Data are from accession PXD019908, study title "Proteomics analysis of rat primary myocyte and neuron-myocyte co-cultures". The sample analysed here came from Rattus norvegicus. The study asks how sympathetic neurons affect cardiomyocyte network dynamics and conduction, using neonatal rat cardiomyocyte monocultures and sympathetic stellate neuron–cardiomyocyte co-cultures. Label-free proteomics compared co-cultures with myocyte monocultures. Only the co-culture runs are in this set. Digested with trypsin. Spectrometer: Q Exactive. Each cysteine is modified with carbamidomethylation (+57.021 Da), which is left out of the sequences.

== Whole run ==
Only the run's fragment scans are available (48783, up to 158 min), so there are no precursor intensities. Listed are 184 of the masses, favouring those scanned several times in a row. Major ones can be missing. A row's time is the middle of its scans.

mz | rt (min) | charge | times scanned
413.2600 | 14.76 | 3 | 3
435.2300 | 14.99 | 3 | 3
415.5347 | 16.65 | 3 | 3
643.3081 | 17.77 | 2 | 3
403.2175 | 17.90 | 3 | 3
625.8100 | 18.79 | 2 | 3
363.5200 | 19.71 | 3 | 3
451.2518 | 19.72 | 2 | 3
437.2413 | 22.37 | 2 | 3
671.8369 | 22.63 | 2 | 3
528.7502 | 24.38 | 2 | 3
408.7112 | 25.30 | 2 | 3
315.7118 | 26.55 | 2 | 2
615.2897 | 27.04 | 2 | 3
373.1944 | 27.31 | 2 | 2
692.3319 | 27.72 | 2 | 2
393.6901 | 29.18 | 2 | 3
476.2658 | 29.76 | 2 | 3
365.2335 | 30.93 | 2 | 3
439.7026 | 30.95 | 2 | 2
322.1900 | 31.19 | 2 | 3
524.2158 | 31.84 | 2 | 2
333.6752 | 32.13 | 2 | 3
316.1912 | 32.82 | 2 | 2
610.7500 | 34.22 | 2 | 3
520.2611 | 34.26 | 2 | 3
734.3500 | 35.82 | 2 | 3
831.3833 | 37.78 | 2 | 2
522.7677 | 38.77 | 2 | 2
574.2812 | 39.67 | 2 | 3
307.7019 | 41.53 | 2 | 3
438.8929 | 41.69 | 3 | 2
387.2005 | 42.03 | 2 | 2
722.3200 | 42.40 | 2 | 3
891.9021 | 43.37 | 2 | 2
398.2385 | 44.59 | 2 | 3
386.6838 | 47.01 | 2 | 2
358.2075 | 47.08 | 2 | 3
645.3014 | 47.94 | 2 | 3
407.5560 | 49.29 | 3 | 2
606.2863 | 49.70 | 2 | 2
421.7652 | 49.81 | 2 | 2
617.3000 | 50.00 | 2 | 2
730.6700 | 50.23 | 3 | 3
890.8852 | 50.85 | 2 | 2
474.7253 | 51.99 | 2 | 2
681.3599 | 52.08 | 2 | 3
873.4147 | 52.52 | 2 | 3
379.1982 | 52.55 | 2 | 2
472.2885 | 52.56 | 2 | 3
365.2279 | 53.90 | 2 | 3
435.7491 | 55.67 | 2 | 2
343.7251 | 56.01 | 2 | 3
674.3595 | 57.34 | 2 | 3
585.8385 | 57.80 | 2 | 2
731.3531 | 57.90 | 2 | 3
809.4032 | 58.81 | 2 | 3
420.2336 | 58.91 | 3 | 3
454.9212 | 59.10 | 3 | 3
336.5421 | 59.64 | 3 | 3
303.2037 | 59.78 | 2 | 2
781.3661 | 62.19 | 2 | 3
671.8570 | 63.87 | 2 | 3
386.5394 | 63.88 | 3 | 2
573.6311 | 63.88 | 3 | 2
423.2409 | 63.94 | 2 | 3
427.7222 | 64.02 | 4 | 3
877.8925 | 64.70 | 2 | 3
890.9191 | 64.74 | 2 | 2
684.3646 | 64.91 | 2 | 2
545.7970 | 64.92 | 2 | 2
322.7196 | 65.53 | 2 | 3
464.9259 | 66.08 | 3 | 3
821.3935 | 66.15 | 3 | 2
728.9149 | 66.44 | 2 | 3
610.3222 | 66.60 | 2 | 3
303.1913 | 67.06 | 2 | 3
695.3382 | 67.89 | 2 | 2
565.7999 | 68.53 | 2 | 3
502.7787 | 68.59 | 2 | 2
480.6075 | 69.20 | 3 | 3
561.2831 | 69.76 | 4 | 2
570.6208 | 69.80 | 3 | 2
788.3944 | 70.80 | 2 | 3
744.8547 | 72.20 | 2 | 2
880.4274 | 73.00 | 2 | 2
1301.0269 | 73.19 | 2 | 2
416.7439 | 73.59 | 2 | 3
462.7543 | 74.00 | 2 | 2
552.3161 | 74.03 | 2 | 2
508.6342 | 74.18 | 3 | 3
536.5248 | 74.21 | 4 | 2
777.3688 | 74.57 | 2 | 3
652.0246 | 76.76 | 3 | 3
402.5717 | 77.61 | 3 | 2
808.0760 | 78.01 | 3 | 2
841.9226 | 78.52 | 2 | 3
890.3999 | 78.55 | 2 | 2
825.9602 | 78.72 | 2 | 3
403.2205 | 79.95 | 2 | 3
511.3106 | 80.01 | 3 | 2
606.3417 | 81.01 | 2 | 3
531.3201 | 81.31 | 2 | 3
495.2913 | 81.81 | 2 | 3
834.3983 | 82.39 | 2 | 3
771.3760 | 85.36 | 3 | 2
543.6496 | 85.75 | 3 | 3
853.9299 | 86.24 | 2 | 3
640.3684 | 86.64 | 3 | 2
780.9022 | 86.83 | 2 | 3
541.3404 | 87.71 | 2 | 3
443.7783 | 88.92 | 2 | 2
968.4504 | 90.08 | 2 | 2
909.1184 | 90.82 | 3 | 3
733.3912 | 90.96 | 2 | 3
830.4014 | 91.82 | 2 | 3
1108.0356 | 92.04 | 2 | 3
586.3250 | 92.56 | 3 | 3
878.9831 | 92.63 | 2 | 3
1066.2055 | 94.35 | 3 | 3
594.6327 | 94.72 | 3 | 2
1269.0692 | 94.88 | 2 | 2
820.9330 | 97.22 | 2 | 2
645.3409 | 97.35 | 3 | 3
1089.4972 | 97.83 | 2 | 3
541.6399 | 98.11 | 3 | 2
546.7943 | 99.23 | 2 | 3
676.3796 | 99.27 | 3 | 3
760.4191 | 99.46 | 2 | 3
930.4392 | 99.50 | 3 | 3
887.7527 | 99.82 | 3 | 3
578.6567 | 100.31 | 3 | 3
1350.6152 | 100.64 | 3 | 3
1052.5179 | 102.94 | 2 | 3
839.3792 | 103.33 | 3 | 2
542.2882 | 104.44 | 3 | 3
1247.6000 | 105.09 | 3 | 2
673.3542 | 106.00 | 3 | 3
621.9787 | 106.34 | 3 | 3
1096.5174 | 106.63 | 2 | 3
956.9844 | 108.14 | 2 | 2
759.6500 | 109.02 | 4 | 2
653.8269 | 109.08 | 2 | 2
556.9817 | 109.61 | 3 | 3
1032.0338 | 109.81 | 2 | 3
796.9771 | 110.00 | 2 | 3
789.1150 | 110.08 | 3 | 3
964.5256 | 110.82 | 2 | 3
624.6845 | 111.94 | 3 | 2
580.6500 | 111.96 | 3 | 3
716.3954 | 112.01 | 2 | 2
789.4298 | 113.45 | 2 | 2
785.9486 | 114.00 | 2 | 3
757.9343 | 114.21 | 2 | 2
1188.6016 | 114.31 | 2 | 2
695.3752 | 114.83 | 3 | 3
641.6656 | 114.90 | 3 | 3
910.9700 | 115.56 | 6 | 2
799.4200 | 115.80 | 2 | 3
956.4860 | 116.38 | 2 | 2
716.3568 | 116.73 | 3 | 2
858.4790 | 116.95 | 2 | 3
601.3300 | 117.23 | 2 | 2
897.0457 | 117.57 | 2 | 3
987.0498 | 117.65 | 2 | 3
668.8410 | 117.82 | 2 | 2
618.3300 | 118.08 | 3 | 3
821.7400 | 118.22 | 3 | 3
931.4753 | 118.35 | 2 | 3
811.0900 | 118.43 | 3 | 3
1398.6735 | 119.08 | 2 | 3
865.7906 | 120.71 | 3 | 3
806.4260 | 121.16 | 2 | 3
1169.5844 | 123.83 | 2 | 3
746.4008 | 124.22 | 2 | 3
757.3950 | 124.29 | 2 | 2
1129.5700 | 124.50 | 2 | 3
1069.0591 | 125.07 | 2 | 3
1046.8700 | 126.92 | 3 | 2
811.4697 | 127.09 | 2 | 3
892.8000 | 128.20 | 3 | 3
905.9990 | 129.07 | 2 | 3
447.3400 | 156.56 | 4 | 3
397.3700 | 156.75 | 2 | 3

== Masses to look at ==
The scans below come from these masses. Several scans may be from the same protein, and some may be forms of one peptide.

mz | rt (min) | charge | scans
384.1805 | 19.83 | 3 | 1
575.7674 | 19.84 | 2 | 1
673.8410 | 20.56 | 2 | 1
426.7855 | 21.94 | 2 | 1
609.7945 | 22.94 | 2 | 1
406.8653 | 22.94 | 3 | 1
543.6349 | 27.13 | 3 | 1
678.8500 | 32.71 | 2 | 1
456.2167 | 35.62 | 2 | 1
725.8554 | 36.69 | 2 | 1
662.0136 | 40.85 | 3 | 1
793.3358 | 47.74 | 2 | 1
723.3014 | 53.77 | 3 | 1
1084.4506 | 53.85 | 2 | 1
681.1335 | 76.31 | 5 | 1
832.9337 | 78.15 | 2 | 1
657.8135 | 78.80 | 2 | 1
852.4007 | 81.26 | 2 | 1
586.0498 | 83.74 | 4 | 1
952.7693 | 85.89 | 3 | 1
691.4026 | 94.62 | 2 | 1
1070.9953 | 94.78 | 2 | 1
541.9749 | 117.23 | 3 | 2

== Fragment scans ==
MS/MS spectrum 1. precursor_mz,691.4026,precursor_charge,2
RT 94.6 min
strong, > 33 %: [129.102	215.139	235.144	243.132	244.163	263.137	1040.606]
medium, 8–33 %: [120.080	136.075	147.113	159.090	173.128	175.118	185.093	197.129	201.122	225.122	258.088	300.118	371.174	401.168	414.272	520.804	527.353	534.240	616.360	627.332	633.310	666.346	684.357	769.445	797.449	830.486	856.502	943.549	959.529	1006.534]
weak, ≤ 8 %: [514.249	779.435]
Likeliest peptide: ELVPSDTLLGLPK
Match probability: 0.90
From: Rho guanine nucleotide exchange factor 1 (Arhgef1, Q9Z1I6)
Interpreted peaks: y1 147.113, y2 244.163, y4 414.272, y5 527.353, y8 856.502, y9 943.549, y10 1040.606, y10++ 520.804, b2 243.132, y1-H2O 129.102, b2-H2O 225.122, a2 215.139, internal PS 185.093, internal VP 197.129, internal PSD 300.118, internal PSDT 401.168, internal PSDTL 514.249, internal PSDTLL 627.332

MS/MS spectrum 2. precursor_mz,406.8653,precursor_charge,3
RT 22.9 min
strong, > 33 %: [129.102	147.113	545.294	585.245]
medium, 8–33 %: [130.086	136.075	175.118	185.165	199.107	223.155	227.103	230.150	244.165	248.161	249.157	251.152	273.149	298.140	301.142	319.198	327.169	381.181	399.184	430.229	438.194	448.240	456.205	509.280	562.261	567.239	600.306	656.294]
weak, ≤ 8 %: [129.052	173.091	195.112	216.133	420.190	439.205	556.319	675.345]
Likeliest peptide: ESKEEAPEATK
Match probability: 0.99
From: Microtubule-associated protein 1B (Map1b, P15205)
Interpreted peaks: y1 147.113, y2 248.161, y3 319.198, y4 448.240, y5 545.294, y5++ 273.149, b3++ 173.091, y1-H2O 129.102, y1-NH3 130.086, y2-H2O 230.150, y4-H2O 430.229, b3-H2O 327.169, b4-H2O 456.205, b5-H2O 585.245, b6-H2O 656.294, internal PE-CO 199.107, internal SK 216.133, internal PE 227.103, internal EAP 298.140

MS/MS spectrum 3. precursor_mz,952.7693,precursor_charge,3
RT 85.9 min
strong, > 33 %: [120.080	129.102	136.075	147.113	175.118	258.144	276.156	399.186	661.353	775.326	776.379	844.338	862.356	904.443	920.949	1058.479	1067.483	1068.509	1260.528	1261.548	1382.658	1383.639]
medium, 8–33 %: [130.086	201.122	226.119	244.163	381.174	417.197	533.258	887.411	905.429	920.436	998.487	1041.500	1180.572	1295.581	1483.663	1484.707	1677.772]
Likeliest peptide: (-17.03)-QGFSDKESPVSDLTSDLYQDKQEEK
Match probability: 0.99
From: Microtubule-associated protein 1B (Map1b, P15205)
Interpreted peaks: y1 147.113, y2 276.156, y4 533.258, y5 661.353, y6 776.379, y7 904.443, y9 1180.572, y11 1382.658, y18++ 1041.500, b7 775.326, b8 862.356, b10 1058.479, b12 1260.528, y1-H2O 129.102, y1-NH3 130.086, y2-H2O 258.144, y7-NH3 887.411, b8-H2O 844.338, internal PVSD 399.186, internal SDLT 417.197, imm(F) 120.080, imm(Y) 136.075

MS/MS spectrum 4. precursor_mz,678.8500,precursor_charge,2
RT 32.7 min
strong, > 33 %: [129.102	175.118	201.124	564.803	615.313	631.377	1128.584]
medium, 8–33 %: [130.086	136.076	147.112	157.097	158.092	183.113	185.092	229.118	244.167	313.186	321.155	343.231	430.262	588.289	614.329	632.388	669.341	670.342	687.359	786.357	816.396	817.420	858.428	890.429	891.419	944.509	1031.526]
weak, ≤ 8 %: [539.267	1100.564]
Likeliest peptide: EVPSKEEQSPVK
Match probability: 0.99
From: Microtubule-associated protein 1B (Map1b, P15205)
Interpreted peaks: y1 147.112, y3 343.231, y4 430.262, y6 687.359, y7 816.396, y8 944.509, y9 1031.526, y10 1128.584, y10++ 564.803, y11++ 614.329, b2 229.118, b6 670.342, y1-H2O 129.102, y1-NH3 130.086, y6-H2O 669.341, a2 201.124, internal PS-CO 157.097, internal PS 185.092, internal PSK 313.186

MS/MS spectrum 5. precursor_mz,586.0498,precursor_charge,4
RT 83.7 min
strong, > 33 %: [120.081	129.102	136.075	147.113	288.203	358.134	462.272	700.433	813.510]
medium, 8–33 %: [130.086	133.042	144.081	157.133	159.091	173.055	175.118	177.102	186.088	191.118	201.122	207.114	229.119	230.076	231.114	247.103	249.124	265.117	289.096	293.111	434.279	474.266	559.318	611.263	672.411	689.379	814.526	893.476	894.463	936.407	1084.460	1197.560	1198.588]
Likeliest peptide: KYGIPLCQAILDETKGDYEK
Match probability: 0.90
From: Annexin A1 (Anxa1, P07150)
Interpreted peaks: y1 147.113, y5 611.263, y9 1084.460, y10 1197.560, b4 462.272, b5 559.318, b6 672.411, b16++ 894.463, y1-H2O 129.102, y1-NH3 130.086, imm(C(cam)) 133.042, imm(Y) 136.075

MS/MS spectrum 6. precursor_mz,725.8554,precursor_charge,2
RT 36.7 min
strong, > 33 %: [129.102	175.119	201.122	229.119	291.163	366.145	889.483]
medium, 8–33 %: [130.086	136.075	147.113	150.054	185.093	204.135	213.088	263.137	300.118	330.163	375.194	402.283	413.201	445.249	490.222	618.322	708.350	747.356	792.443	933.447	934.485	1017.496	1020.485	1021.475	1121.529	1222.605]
Likeliest peptide: DLTTSSVEKDNGGK
Match probability: 0.99
From: Microtubule-associated protein 1B (Map1b, P15205)
Interpreted peaks: y1 147.113, y2 204.135, y4 375.194, y5 490.222, y6 618.322, y7 747.356, y9 933.447, y10 1020.485, y11 1121.529, y12 1222.605, b2 229.119, b3 330.163, y1-H2O 129.102, y1-NH3 130.086, b4-H2O 413.201, a2 201.122

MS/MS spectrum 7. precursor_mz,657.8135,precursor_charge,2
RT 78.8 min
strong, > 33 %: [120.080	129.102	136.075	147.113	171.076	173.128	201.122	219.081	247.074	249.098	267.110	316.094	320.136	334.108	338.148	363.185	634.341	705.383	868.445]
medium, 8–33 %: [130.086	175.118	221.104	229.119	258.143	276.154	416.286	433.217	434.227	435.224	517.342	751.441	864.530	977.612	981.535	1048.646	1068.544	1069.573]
Likeliest peptide: DMSLYASLASEK
Match probability: 0.99
From: Microtubule-associated protein 1B (Map1b, P15205)
Interpreted peaks: y1 147.113, y2 276.154, y3 363.185, y4 434.227, y6 634.341, y7 705.383, y8 868.445, y9 981.535, y10 1068.544, b2 247.074, b3 334.108, y1-H2O 129.102, y1-NH3 130.086, y2-H2O 258.143, b3-H2O 316.094, a2 219.081, internal SL-CO 173.128, internal SL 201.122, internal SLYA 435.224, imm(Y) 136.075

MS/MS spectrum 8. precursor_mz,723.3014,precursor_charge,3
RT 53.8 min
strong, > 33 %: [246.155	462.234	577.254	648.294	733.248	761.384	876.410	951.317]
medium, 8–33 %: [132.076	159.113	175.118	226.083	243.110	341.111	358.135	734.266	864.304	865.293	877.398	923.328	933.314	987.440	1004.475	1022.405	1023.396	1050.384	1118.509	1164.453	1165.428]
Likeliest peptide: GDRCEDMSVNQDLADTDAR
Match probability: 0.99
From: Annexin A1 (Anxa1, P07150)
Interpreted peaks: y1 175.118, y2 246.155, y4 462.234, y5 577.254, y6 648.294, y7 761.384, y8 876.410, y9 1004.475, y10 1118.509, b6 733.248, b7 864.304, b8 951.317, b9 1050.384, b10 1164.453, y9-NH3 987.440, b8-H2O 933.314, a8 923.328, a9 1022.405, internal NQ 243.110, internal NQD 358.135

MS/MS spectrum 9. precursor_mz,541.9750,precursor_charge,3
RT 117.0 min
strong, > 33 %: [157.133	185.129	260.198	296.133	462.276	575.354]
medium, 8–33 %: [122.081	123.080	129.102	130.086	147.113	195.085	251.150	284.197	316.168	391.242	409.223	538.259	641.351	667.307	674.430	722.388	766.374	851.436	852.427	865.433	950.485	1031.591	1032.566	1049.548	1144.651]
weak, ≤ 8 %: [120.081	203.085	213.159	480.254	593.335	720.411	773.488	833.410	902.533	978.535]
Likeliest peptide: ALTGHLEEVVLAMLK
Match probability: 0.99
From: Annexin A1 (Anxa1, P07150)
Interpreted peaks: y1 147.113, y2 260.198, y3 391.242, y4 462.276, y5 575.354, y6 674.430, y7 773.488, y8 902.533, y9 1031.591, y10 1144.651, y13++ 720.411, b2 185.129, b5 480.254, b6 593.335, b7 722.388, b8 851.436, b9 950.485, b10 1049.548, y1-H2O 129.102, y1-NH3 130.086, b8-H2O 833.410, a2 157.133, internal AM 203.085, internal VL 213.159, internal HL 251.150, internal VLA 284.197, internal TGH 296.133, internal LAM 316.168, internal LTGH 409.223

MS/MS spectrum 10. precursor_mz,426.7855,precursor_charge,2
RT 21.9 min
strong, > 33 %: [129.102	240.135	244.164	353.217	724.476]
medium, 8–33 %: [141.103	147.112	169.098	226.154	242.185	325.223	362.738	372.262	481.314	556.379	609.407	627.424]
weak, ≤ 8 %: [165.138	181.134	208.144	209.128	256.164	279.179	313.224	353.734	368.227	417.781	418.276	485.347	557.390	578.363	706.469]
Likeliest peptide: KPAALKPK
Match probability: 0.99
From: Microtubule-associated protein 1B (Map1b, P15205)
Interpreted peaks: y1 147.112, y2 244.164, y3 372.262, y4 485.347, y5 556.379, y6 627.424, y7 724.476, y7++ 362.738, b2 226.154, b4 368.227, b5 481.314, b6 609.407, b7 706.469, b7++ 353.734, y1-H2O 129.102, b2-H2O 208.144, b2-NH3 209.128, b3-H2O 279.179, parent-H2O++ 417.781, parent-NH3++ 418.276, internal PA-CO 141.103, internal PA 169.098, internal PAA 240.135, internal LK 242.185, internal AAL 256.164, internal ALK 313.224, internal PAAL 353.217, internal PAALKP 578.363

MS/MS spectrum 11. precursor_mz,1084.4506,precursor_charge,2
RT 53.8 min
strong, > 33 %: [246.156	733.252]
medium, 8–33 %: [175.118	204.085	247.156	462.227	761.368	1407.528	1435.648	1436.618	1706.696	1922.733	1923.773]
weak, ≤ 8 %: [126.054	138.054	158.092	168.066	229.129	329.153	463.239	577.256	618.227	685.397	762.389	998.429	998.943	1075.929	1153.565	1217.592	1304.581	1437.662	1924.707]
Same neutral mass as scan 8, in a different charge state and at about the same time. The peaks in common include scan 8's b6, y1, y2, y4, y5 and y7.
Likeliest peptide: GDRCEDMSVNQDLADTDAR
Match probability: 0.99
From: Annexin A1 (Anxa1, P07150)
Interpreted peaks: y1 175.118, y2 246.156, y4 462.227, y5 577.256, y7 761.368, y11 1217.592, y13 1435.648, y17++ 998.429, b3 329.153, b5 618.227, b6 733.252, b12 1407.528, b15 1706.696, b17 1922.733, y1-NH3 158.092, y2-NH3 229.129, parent-NH3++ 1075.929

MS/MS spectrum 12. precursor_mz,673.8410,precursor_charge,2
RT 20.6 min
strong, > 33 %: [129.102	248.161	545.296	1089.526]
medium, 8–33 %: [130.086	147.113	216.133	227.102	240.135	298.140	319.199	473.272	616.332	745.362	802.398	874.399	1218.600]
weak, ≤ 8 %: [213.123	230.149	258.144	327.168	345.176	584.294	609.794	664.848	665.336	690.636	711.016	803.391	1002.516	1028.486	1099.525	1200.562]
Relative to scan 2, this peptide measures about 128.09 Da heavier. Recurring here: that scan's y1, y2, y3 and y5.
Likeliest peptide: KESKEEAPEATK
Match probability: 0.99
From: Microtubule-associated protein 1B (Map1b, P15205)
Interpreted peaks: y1 147.113, y2 248.161, y3 319.199, y5 545.296, y6 616.332, y7 745.362, y8 874.399, y9 1002.516, y10 1089.526, y11 1218.600, y11++ 609.794, b2 258.144, b3 345.176, b4 473.272, b7 802.398, b9 1028.486, b10 1099.525, b11 1200.562, y1-H2O 129.102, y1-NH3 130.086, b2-H2O 240.135, b3-H2O 327.168, b5-H2O 584.294, a2 230.149, parent-H2O++ 664.848, parent-NH3++ 665.336, internal SK 216.133, internal PE 227.102, internal EAP 298.140

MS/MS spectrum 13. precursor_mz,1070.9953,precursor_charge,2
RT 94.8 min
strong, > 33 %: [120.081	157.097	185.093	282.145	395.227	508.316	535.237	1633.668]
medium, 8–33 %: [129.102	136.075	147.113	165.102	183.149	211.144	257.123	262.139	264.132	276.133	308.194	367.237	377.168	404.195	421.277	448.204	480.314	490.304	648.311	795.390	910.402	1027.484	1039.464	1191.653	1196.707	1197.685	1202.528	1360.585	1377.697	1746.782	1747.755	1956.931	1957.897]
Likeliest peptide: SPPLIGSESAYEDFLSADDK
Match probability: 0.99
From: Microtubule-associated protein 1B (Map1b, P15205)
Interpreted peaks: y1 147.113, y2 262.139, y3 377.168, y4 448.204, y5 535.237, y6 648.311, y7 795.390, y8 910.402, y9 1039.464, y10 1202.528, y12 1360.585, y15 1633.668, y16 1746.782, y18 1956.931, y19++ 1027.484, b2 185.093, b3 282.145, b4 395.227, b5 508.316, y1-H2O 129.102, b3-H2O 264.132, b5-H2O 490.304, a2 157.097, a4 367.237, internal PL-CO 183.149, internal PL 211.144, imm(F) 120.081, imm(Y) 136.075

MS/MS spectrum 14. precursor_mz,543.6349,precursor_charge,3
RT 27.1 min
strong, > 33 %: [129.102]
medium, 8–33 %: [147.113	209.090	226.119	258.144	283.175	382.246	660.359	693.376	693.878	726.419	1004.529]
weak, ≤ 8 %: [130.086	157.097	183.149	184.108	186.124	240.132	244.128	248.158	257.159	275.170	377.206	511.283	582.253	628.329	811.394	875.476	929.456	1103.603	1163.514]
Likeliest peptide: DKPGKVESKPSVTEK
Match probability: 0.90
From: Microtubule-associated protein 1B (Map1b, P15205)
Interpreted peaks: y1 147.113, y3 377.206, y6 660.359, y8 875.476, y9 1004.529, y10 1103.603, y13++ 693.376, b2 244.128, y1-H2O 129.102, y1-NH3 130.086, y2-H2O 258.144, b2-H2O 226.119, internal KPG 283.175, internal PGKV 382.246, y13++ M+1 693.878

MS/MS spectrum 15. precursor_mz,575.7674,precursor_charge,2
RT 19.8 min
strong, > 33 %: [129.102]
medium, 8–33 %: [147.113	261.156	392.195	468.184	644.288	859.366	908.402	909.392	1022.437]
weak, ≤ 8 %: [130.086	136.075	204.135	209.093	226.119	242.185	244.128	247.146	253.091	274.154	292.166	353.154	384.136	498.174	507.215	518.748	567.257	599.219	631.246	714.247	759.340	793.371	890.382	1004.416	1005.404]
Likeliest peptide: KYSQHDMNK
Match probability: 0.99
From: Annexin A1 (Anxa1, P07150)
Interpreted peaks: y1 147.113, y2 261.156, y3 392.195, y4 507.215, y5 644.288, y7 859.366, y8 1022.437, b2 292.166, b6 759.340, b7 890.382, b8 1004.416, y1-H2O 129.102, y1-NH3 130.086, y2-NH3 244.128, y8-NH3 1005.404, b2-H2O 274.154, parent-NH3++ 567.257, internal SQH 353.154, internal HDM 384.136, internal SQHD 468.184, internal HDMN 498.174, imm(Y) 136.075

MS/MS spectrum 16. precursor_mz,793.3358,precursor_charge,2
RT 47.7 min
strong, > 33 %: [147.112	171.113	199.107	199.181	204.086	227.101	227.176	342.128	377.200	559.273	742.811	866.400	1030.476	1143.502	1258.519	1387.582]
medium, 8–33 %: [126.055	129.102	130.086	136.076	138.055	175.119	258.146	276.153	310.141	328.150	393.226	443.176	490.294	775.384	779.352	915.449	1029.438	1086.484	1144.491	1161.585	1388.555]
Likeliest peptide: TPEDGGYSCEITEK
Match probability: 0.99
From: Microtubule-associated protein 1B (Map1b, P15205)
Interpreted peaks: y1 147.112, y2 276.153, y3 377.200, y4 490.294, y6 779.352, y7 866.400, y8 1029.438, y9 1086.484, y10 1143.502, y11 1258.519, y12 1387.582, y13++ 742.811, b2 199.107, b3 328.150, b4 443.176, y1-H2O 129.102, y1-NH3 130.086, y2-H2O 258.146, b3-H2O 310.141, a2 171.113, internal PE 227.101, internal PED 342.128, imm(Y) 136.076

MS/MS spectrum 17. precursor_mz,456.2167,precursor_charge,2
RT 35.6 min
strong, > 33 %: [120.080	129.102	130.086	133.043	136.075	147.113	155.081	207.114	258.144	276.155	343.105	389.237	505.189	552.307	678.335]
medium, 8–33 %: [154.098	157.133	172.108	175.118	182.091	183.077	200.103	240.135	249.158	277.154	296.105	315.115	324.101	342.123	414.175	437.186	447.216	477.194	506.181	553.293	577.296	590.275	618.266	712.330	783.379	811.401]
Likeliest peptide: QACYIEK
Match probability: 0.99
From: Annexin A1 (Anxa1, P07150)
Interpreted peaks: y1 147.113, y2 276.155, y3 389.237, y4 552.307, y5 712.330, y6 783.379, b2 200.103, y1-H2O 129.102, y1-NH3 130.086, y2-H2O 258.144, b2-H2O 182.091, b2-NH3 183.077, b3-H2O 342.123, b3-NH3 343.105, b4-H2O 505.189, b5-H2O 618.266, a2 172.108, parent-H2O++ 447.216, internal YI-CO 249.158, internal YI 277.154, internal CY-CO 296.105, internal CY 324.101, internal CYI 437.186, imm(C(cam)) 133.043, imm(Y) 136.075

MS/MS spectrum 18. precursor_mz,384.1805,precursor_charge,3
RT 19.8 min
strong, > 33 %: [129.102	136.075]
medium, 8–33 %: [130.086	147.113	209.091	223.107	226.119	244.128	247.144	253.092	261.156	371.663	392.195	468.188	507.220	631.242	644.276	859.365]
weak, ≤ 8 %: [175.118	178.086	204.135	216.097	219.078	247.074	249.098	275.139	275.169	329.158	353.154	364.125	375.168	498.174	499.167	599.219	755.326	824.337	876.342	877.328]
The same neutral mass as scan 15, at another charge and at about the same time. Recurring here: that scan's y1, y2, y3, y4, y5 and y7.
Likeliest peptide: KYSQHDMNK
Match probability: 0.99
From: Annexin A1 (Anxa1, P07150)
Interpreted peaks: y1 147.113, y2 261.156, y3 392.195, y4 507.220, y5 644.276, y7 859.365, y1-H2O 129.102, y1-NH3 130.086, y2-NH3 244.128, y3-NH3 375.168, y6-NH3 755.326, b2-NH3 275.139, b6-NH3++ 371.663, internal SQ 216.097, internal DM-CO 219.078, internal DM 247.074, internal HD 253.092, internal SQH 353.154, internal HDMN 498.174, imm(Y) 136.075

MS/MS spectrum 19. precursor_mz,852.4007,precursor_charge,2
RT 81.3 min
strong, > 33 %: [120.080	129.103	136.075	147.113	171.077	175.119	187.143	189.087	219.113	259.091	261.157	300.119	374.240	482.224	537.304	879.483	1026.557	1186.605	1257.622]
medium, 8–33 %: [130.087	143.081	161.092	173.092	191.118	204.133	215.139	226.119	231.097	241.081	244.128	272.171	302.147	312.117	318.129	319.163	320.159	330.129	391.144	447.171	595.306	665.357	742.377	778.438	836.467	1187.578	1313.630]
Likeliest peptide: STEEACFTLQYLNK
Match probability: 0.99
From: Microtubule-associated protein 1B (Map1b, P15205)
Interpreted peaks: y1 147.113, y2 261.157, y3 374.240, y4 537.304, y5 665.357, y6 778.438, y7 879.483, y8 1026.557, y9 1186.605, y10 1257.622, b2 189.087, b3 318.129, b4 447.171, y1-H2O 129.103, y1-NH3 130.087, y2-NH3 244.128, b2-H2O 171.077, b3-H2O 300.119, a2 161.092, internal TL-CO 187.143, internal TL 215.139, internal TE 231.097, internal EE-H2O 241.081, internal EE 259.091, internal EEA-H2O 312.117, internal EEA 330.129, imm(F) 120.080, imm(Y) 136.075

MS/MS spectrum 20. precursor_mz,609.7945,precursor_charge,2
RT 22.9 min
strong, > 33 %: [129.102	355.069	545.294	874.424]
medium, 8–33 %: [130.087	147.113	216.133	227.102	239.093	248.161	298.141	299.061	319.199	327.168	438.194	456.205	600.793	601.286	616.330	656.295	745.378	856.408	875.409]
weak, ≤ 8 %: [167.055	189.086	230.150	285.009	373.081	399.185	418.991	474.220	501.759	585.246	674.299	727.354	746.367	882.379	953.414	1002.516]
Same neutral mass as scan 2, in a different charge state and at about the same time. The peaks in common include scan 2's y1, y2, y3 and y5.
Likeliest peptide: ESKEEAPEATK
Match probability: 0.99
From: Microtubule-associated protein 1B (Map1b, P15205)
Interpreted peaks: y1 147.113, y2 248.161, y3 319.199, y5 545.294, y6 616.330, y7 745.378, y8 874.424, y9 1002.516, y9++ 501.759, b4 474.220, b6 674.299, y1-H2O 129.102, y1-NH3 130.087, y2-H2O 230.150, y7-H2O 727.354, y8-H2O 856.408, b3-H2O 327.168, b4-H2O 456.205, b5-H2O 585.246, b6-H2O 656.295, b8-H2O 882.379, b9-H2O 953.414, a2 189.086, parent-H2O++ 600.793, parent-NH3++ 601.286, internal SK 216.133, internal PE 227.102, internal EAP 298.141, internal PEAT 399.185

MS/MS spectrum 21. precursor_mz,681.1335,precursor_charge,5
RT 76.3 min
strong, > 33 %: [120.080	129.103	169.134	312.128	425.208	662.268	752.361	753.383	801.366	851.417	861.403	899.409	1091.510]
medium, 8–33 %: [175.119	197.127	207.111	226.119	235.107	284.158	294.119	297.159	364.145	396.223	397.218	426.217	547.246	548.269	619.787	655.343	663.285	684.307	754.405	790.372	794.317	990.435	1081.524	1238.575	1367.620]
Likeliest peptide: SSHLPTEVTEKPQAVPVSFEFTEAKDENER
Match probability: 0.99
From: Microtubule-associated protein 1B (Map1b, P15205)
Interpreted peaks: y1 175.119, y4 547.246, y5 662.268, y6 790.372, y7 861.403, y8 990.435, y9 1091.510, y10 1238.575, y10++ 619.787, y11 1367.620, y11++ 684.307, y13++ 801.366, y15++ 899.409, b3 312.128, b4 425.208, b7 752.361, b8 851.417, b8++ 426.217, b10 1081.524, b14++ 753.383, b3-H2O 294.119, a4 397.218, internal VP-CO 169.134, internal VP 197.127, internal SF-CO 207.111, internal PQ 226.119, internal SF 235.107, internal PVS 284.158, internal PQAV 396.223, imm(F) 120.080

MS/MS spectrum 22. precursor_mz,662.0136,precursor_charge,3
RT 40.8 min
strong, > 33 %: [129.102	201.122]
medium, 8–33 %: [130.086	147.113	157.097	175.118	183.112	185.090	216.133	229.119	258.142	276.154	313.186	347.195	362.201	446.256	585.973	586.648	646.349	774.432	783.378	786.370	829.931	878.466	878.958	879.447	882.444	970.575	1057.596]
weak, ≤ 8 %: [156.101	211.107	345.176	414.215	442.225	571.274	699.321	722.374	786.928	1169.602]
Relative to scan 4, the neutral mass is about 627.33 Da heavier. The peaks in common include scan 4's b2 and y1. Shifted by that mass, divided by the ion's charge: that scan's y3 to 970.575 (y9 here), y4 to 1057.596 (y10 here), y10++ to 878.466 (y16++ here).
Likeliest peptide: EVPSKEEQSPVKAEVAEK
Match probability: 0.99
From: Microtubule-associated protein 1B (Map1b, P15205)
Interpreted peaks: y1 147.113, y2 276.154, y3 347.195, y4 446.256, y6 646.349, y7 774.432, y9 970.575, y10 1057.596, y13++ 722.374, y15++ 829.931, y16++ 878.466, b2 229.119, y1-H2O 129.102, y1-NH3 130.086, y2-H2O 258.142, b2-H2O 211.107, a2 201.122, internal PSK 313.186, internal SKE 345.176, internal PSKEE 571.274

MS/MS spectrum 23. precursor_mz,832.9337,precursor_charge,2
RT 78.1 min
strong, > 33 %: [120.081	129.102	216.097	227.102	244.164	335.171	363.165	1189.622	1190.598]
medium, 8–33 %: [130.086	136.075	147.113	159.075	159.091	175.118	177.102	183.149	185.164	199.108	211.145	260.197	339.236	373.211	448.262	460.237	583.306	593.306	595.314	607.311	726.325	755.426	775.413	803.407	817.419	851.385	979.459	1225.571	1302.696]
Likeliest peptide: SAGFIPIKEDFSPEK
Match probability: 0.90
From: Microtubule-associated protein 1B (Map1b, P15205)
Interpreted peaks: y1 147.113, y3 373.211, y4 460.237, y5 607.311, y7 851.385, y8 979.459, y10 1189.622, y10++ 595.314, y11 1302.696, b2 159.075, b3 216.097, b4 363.165, y1-H2O 129.102, y1-NH3 130.086, a4 335.171, internal IP-CO 183.149, internal PE-CO 199.108, internal IP 211.145, internal PE 227.102, internal PIKED 583.306, imm(F) 120.081

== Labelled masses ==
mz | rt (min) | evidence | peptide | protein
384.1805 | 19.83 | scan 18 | KYSQHDMNK | Anxa1
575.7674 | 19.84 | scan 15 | KYSQHDMNK | Anxa1
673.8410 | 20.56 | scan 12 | KESKEEAPEATK | Map1b
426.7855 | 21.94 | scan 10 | KPAALKPK | Map1b
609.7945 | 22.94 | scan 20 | ESKEEAPEATK | Map1b
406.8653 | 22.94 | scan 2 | ESKEEAPEATK | Map1b
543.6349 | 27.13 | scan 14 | DKPGKVESKPSVTEK | Map1b
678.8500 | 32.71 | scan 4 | EVPSKEEQSPVK | Map1b
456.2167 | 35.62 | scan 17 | QACYIEK | Anxa1
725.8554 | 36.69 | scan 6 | DLTTSSVEKDNGGK | Map1b
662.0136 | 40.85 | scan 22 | EVPSKEEQSPVKAEVAEK | Map1b
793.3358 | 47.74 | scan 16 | TPEDGGYSCEITEK | Map1b
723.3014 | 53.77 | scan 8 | GDRCEDMSVNQDLADTDAR | Anxa1
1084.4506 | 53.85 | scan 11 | GDRCEDMSVNQDLADTDAR | Anxa1
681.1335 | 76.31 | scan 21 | SSHLPTEVTEKPQAVPVSFEFTEAKDENER | Map1b
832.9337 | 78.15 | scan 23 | SAGFIPIKEDFSPEK | Map1b
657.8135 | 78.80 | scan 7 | DMSLYASLASEK | Map1b
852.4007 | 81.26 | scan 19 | STEEACFTLQYLNK | Map1b
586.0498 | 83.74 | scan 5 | KYGIPLCQAILDETKGDYEK | Anxa1
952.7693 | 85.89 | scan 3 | (-17.03)-QGFSDKESPVSDLTSDLYQDKQEEK | Map1b
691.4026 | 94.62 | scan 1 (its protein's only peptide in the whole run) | ELVPSDTLLGLPK | Arhgef1 (rests on one peptide)
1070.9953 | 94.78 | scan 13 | SPPLIGSESAYEDFLSADDK | Map1b
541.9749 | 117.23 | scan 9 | ALTGHLEEVVLAMLK | Anxa1

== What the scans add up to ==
- Scans 2, 3, 4, 6, 7, 10, 12, 13, 14, 16, 19, 20, 21, 22 and 23: 14 peptides of Microtubule-associated protein 1B (Map1b, P15205). These scans cover residues 377-390, 559-570, 591-623, 748-755, 1338-1367, 1393-1412, 1429-1468, 1751-1762, 1843-1856 and 1925-1938 of its 2461 residues.
- Scans 5, 8, 9, 11, 15, 17 and 18: 5 peptides of Annexin A1 (Anxa1, P07150). These scans cover residues 10-16, 99-113, 186-204, 242-250 and 318-337 of its 346 residues.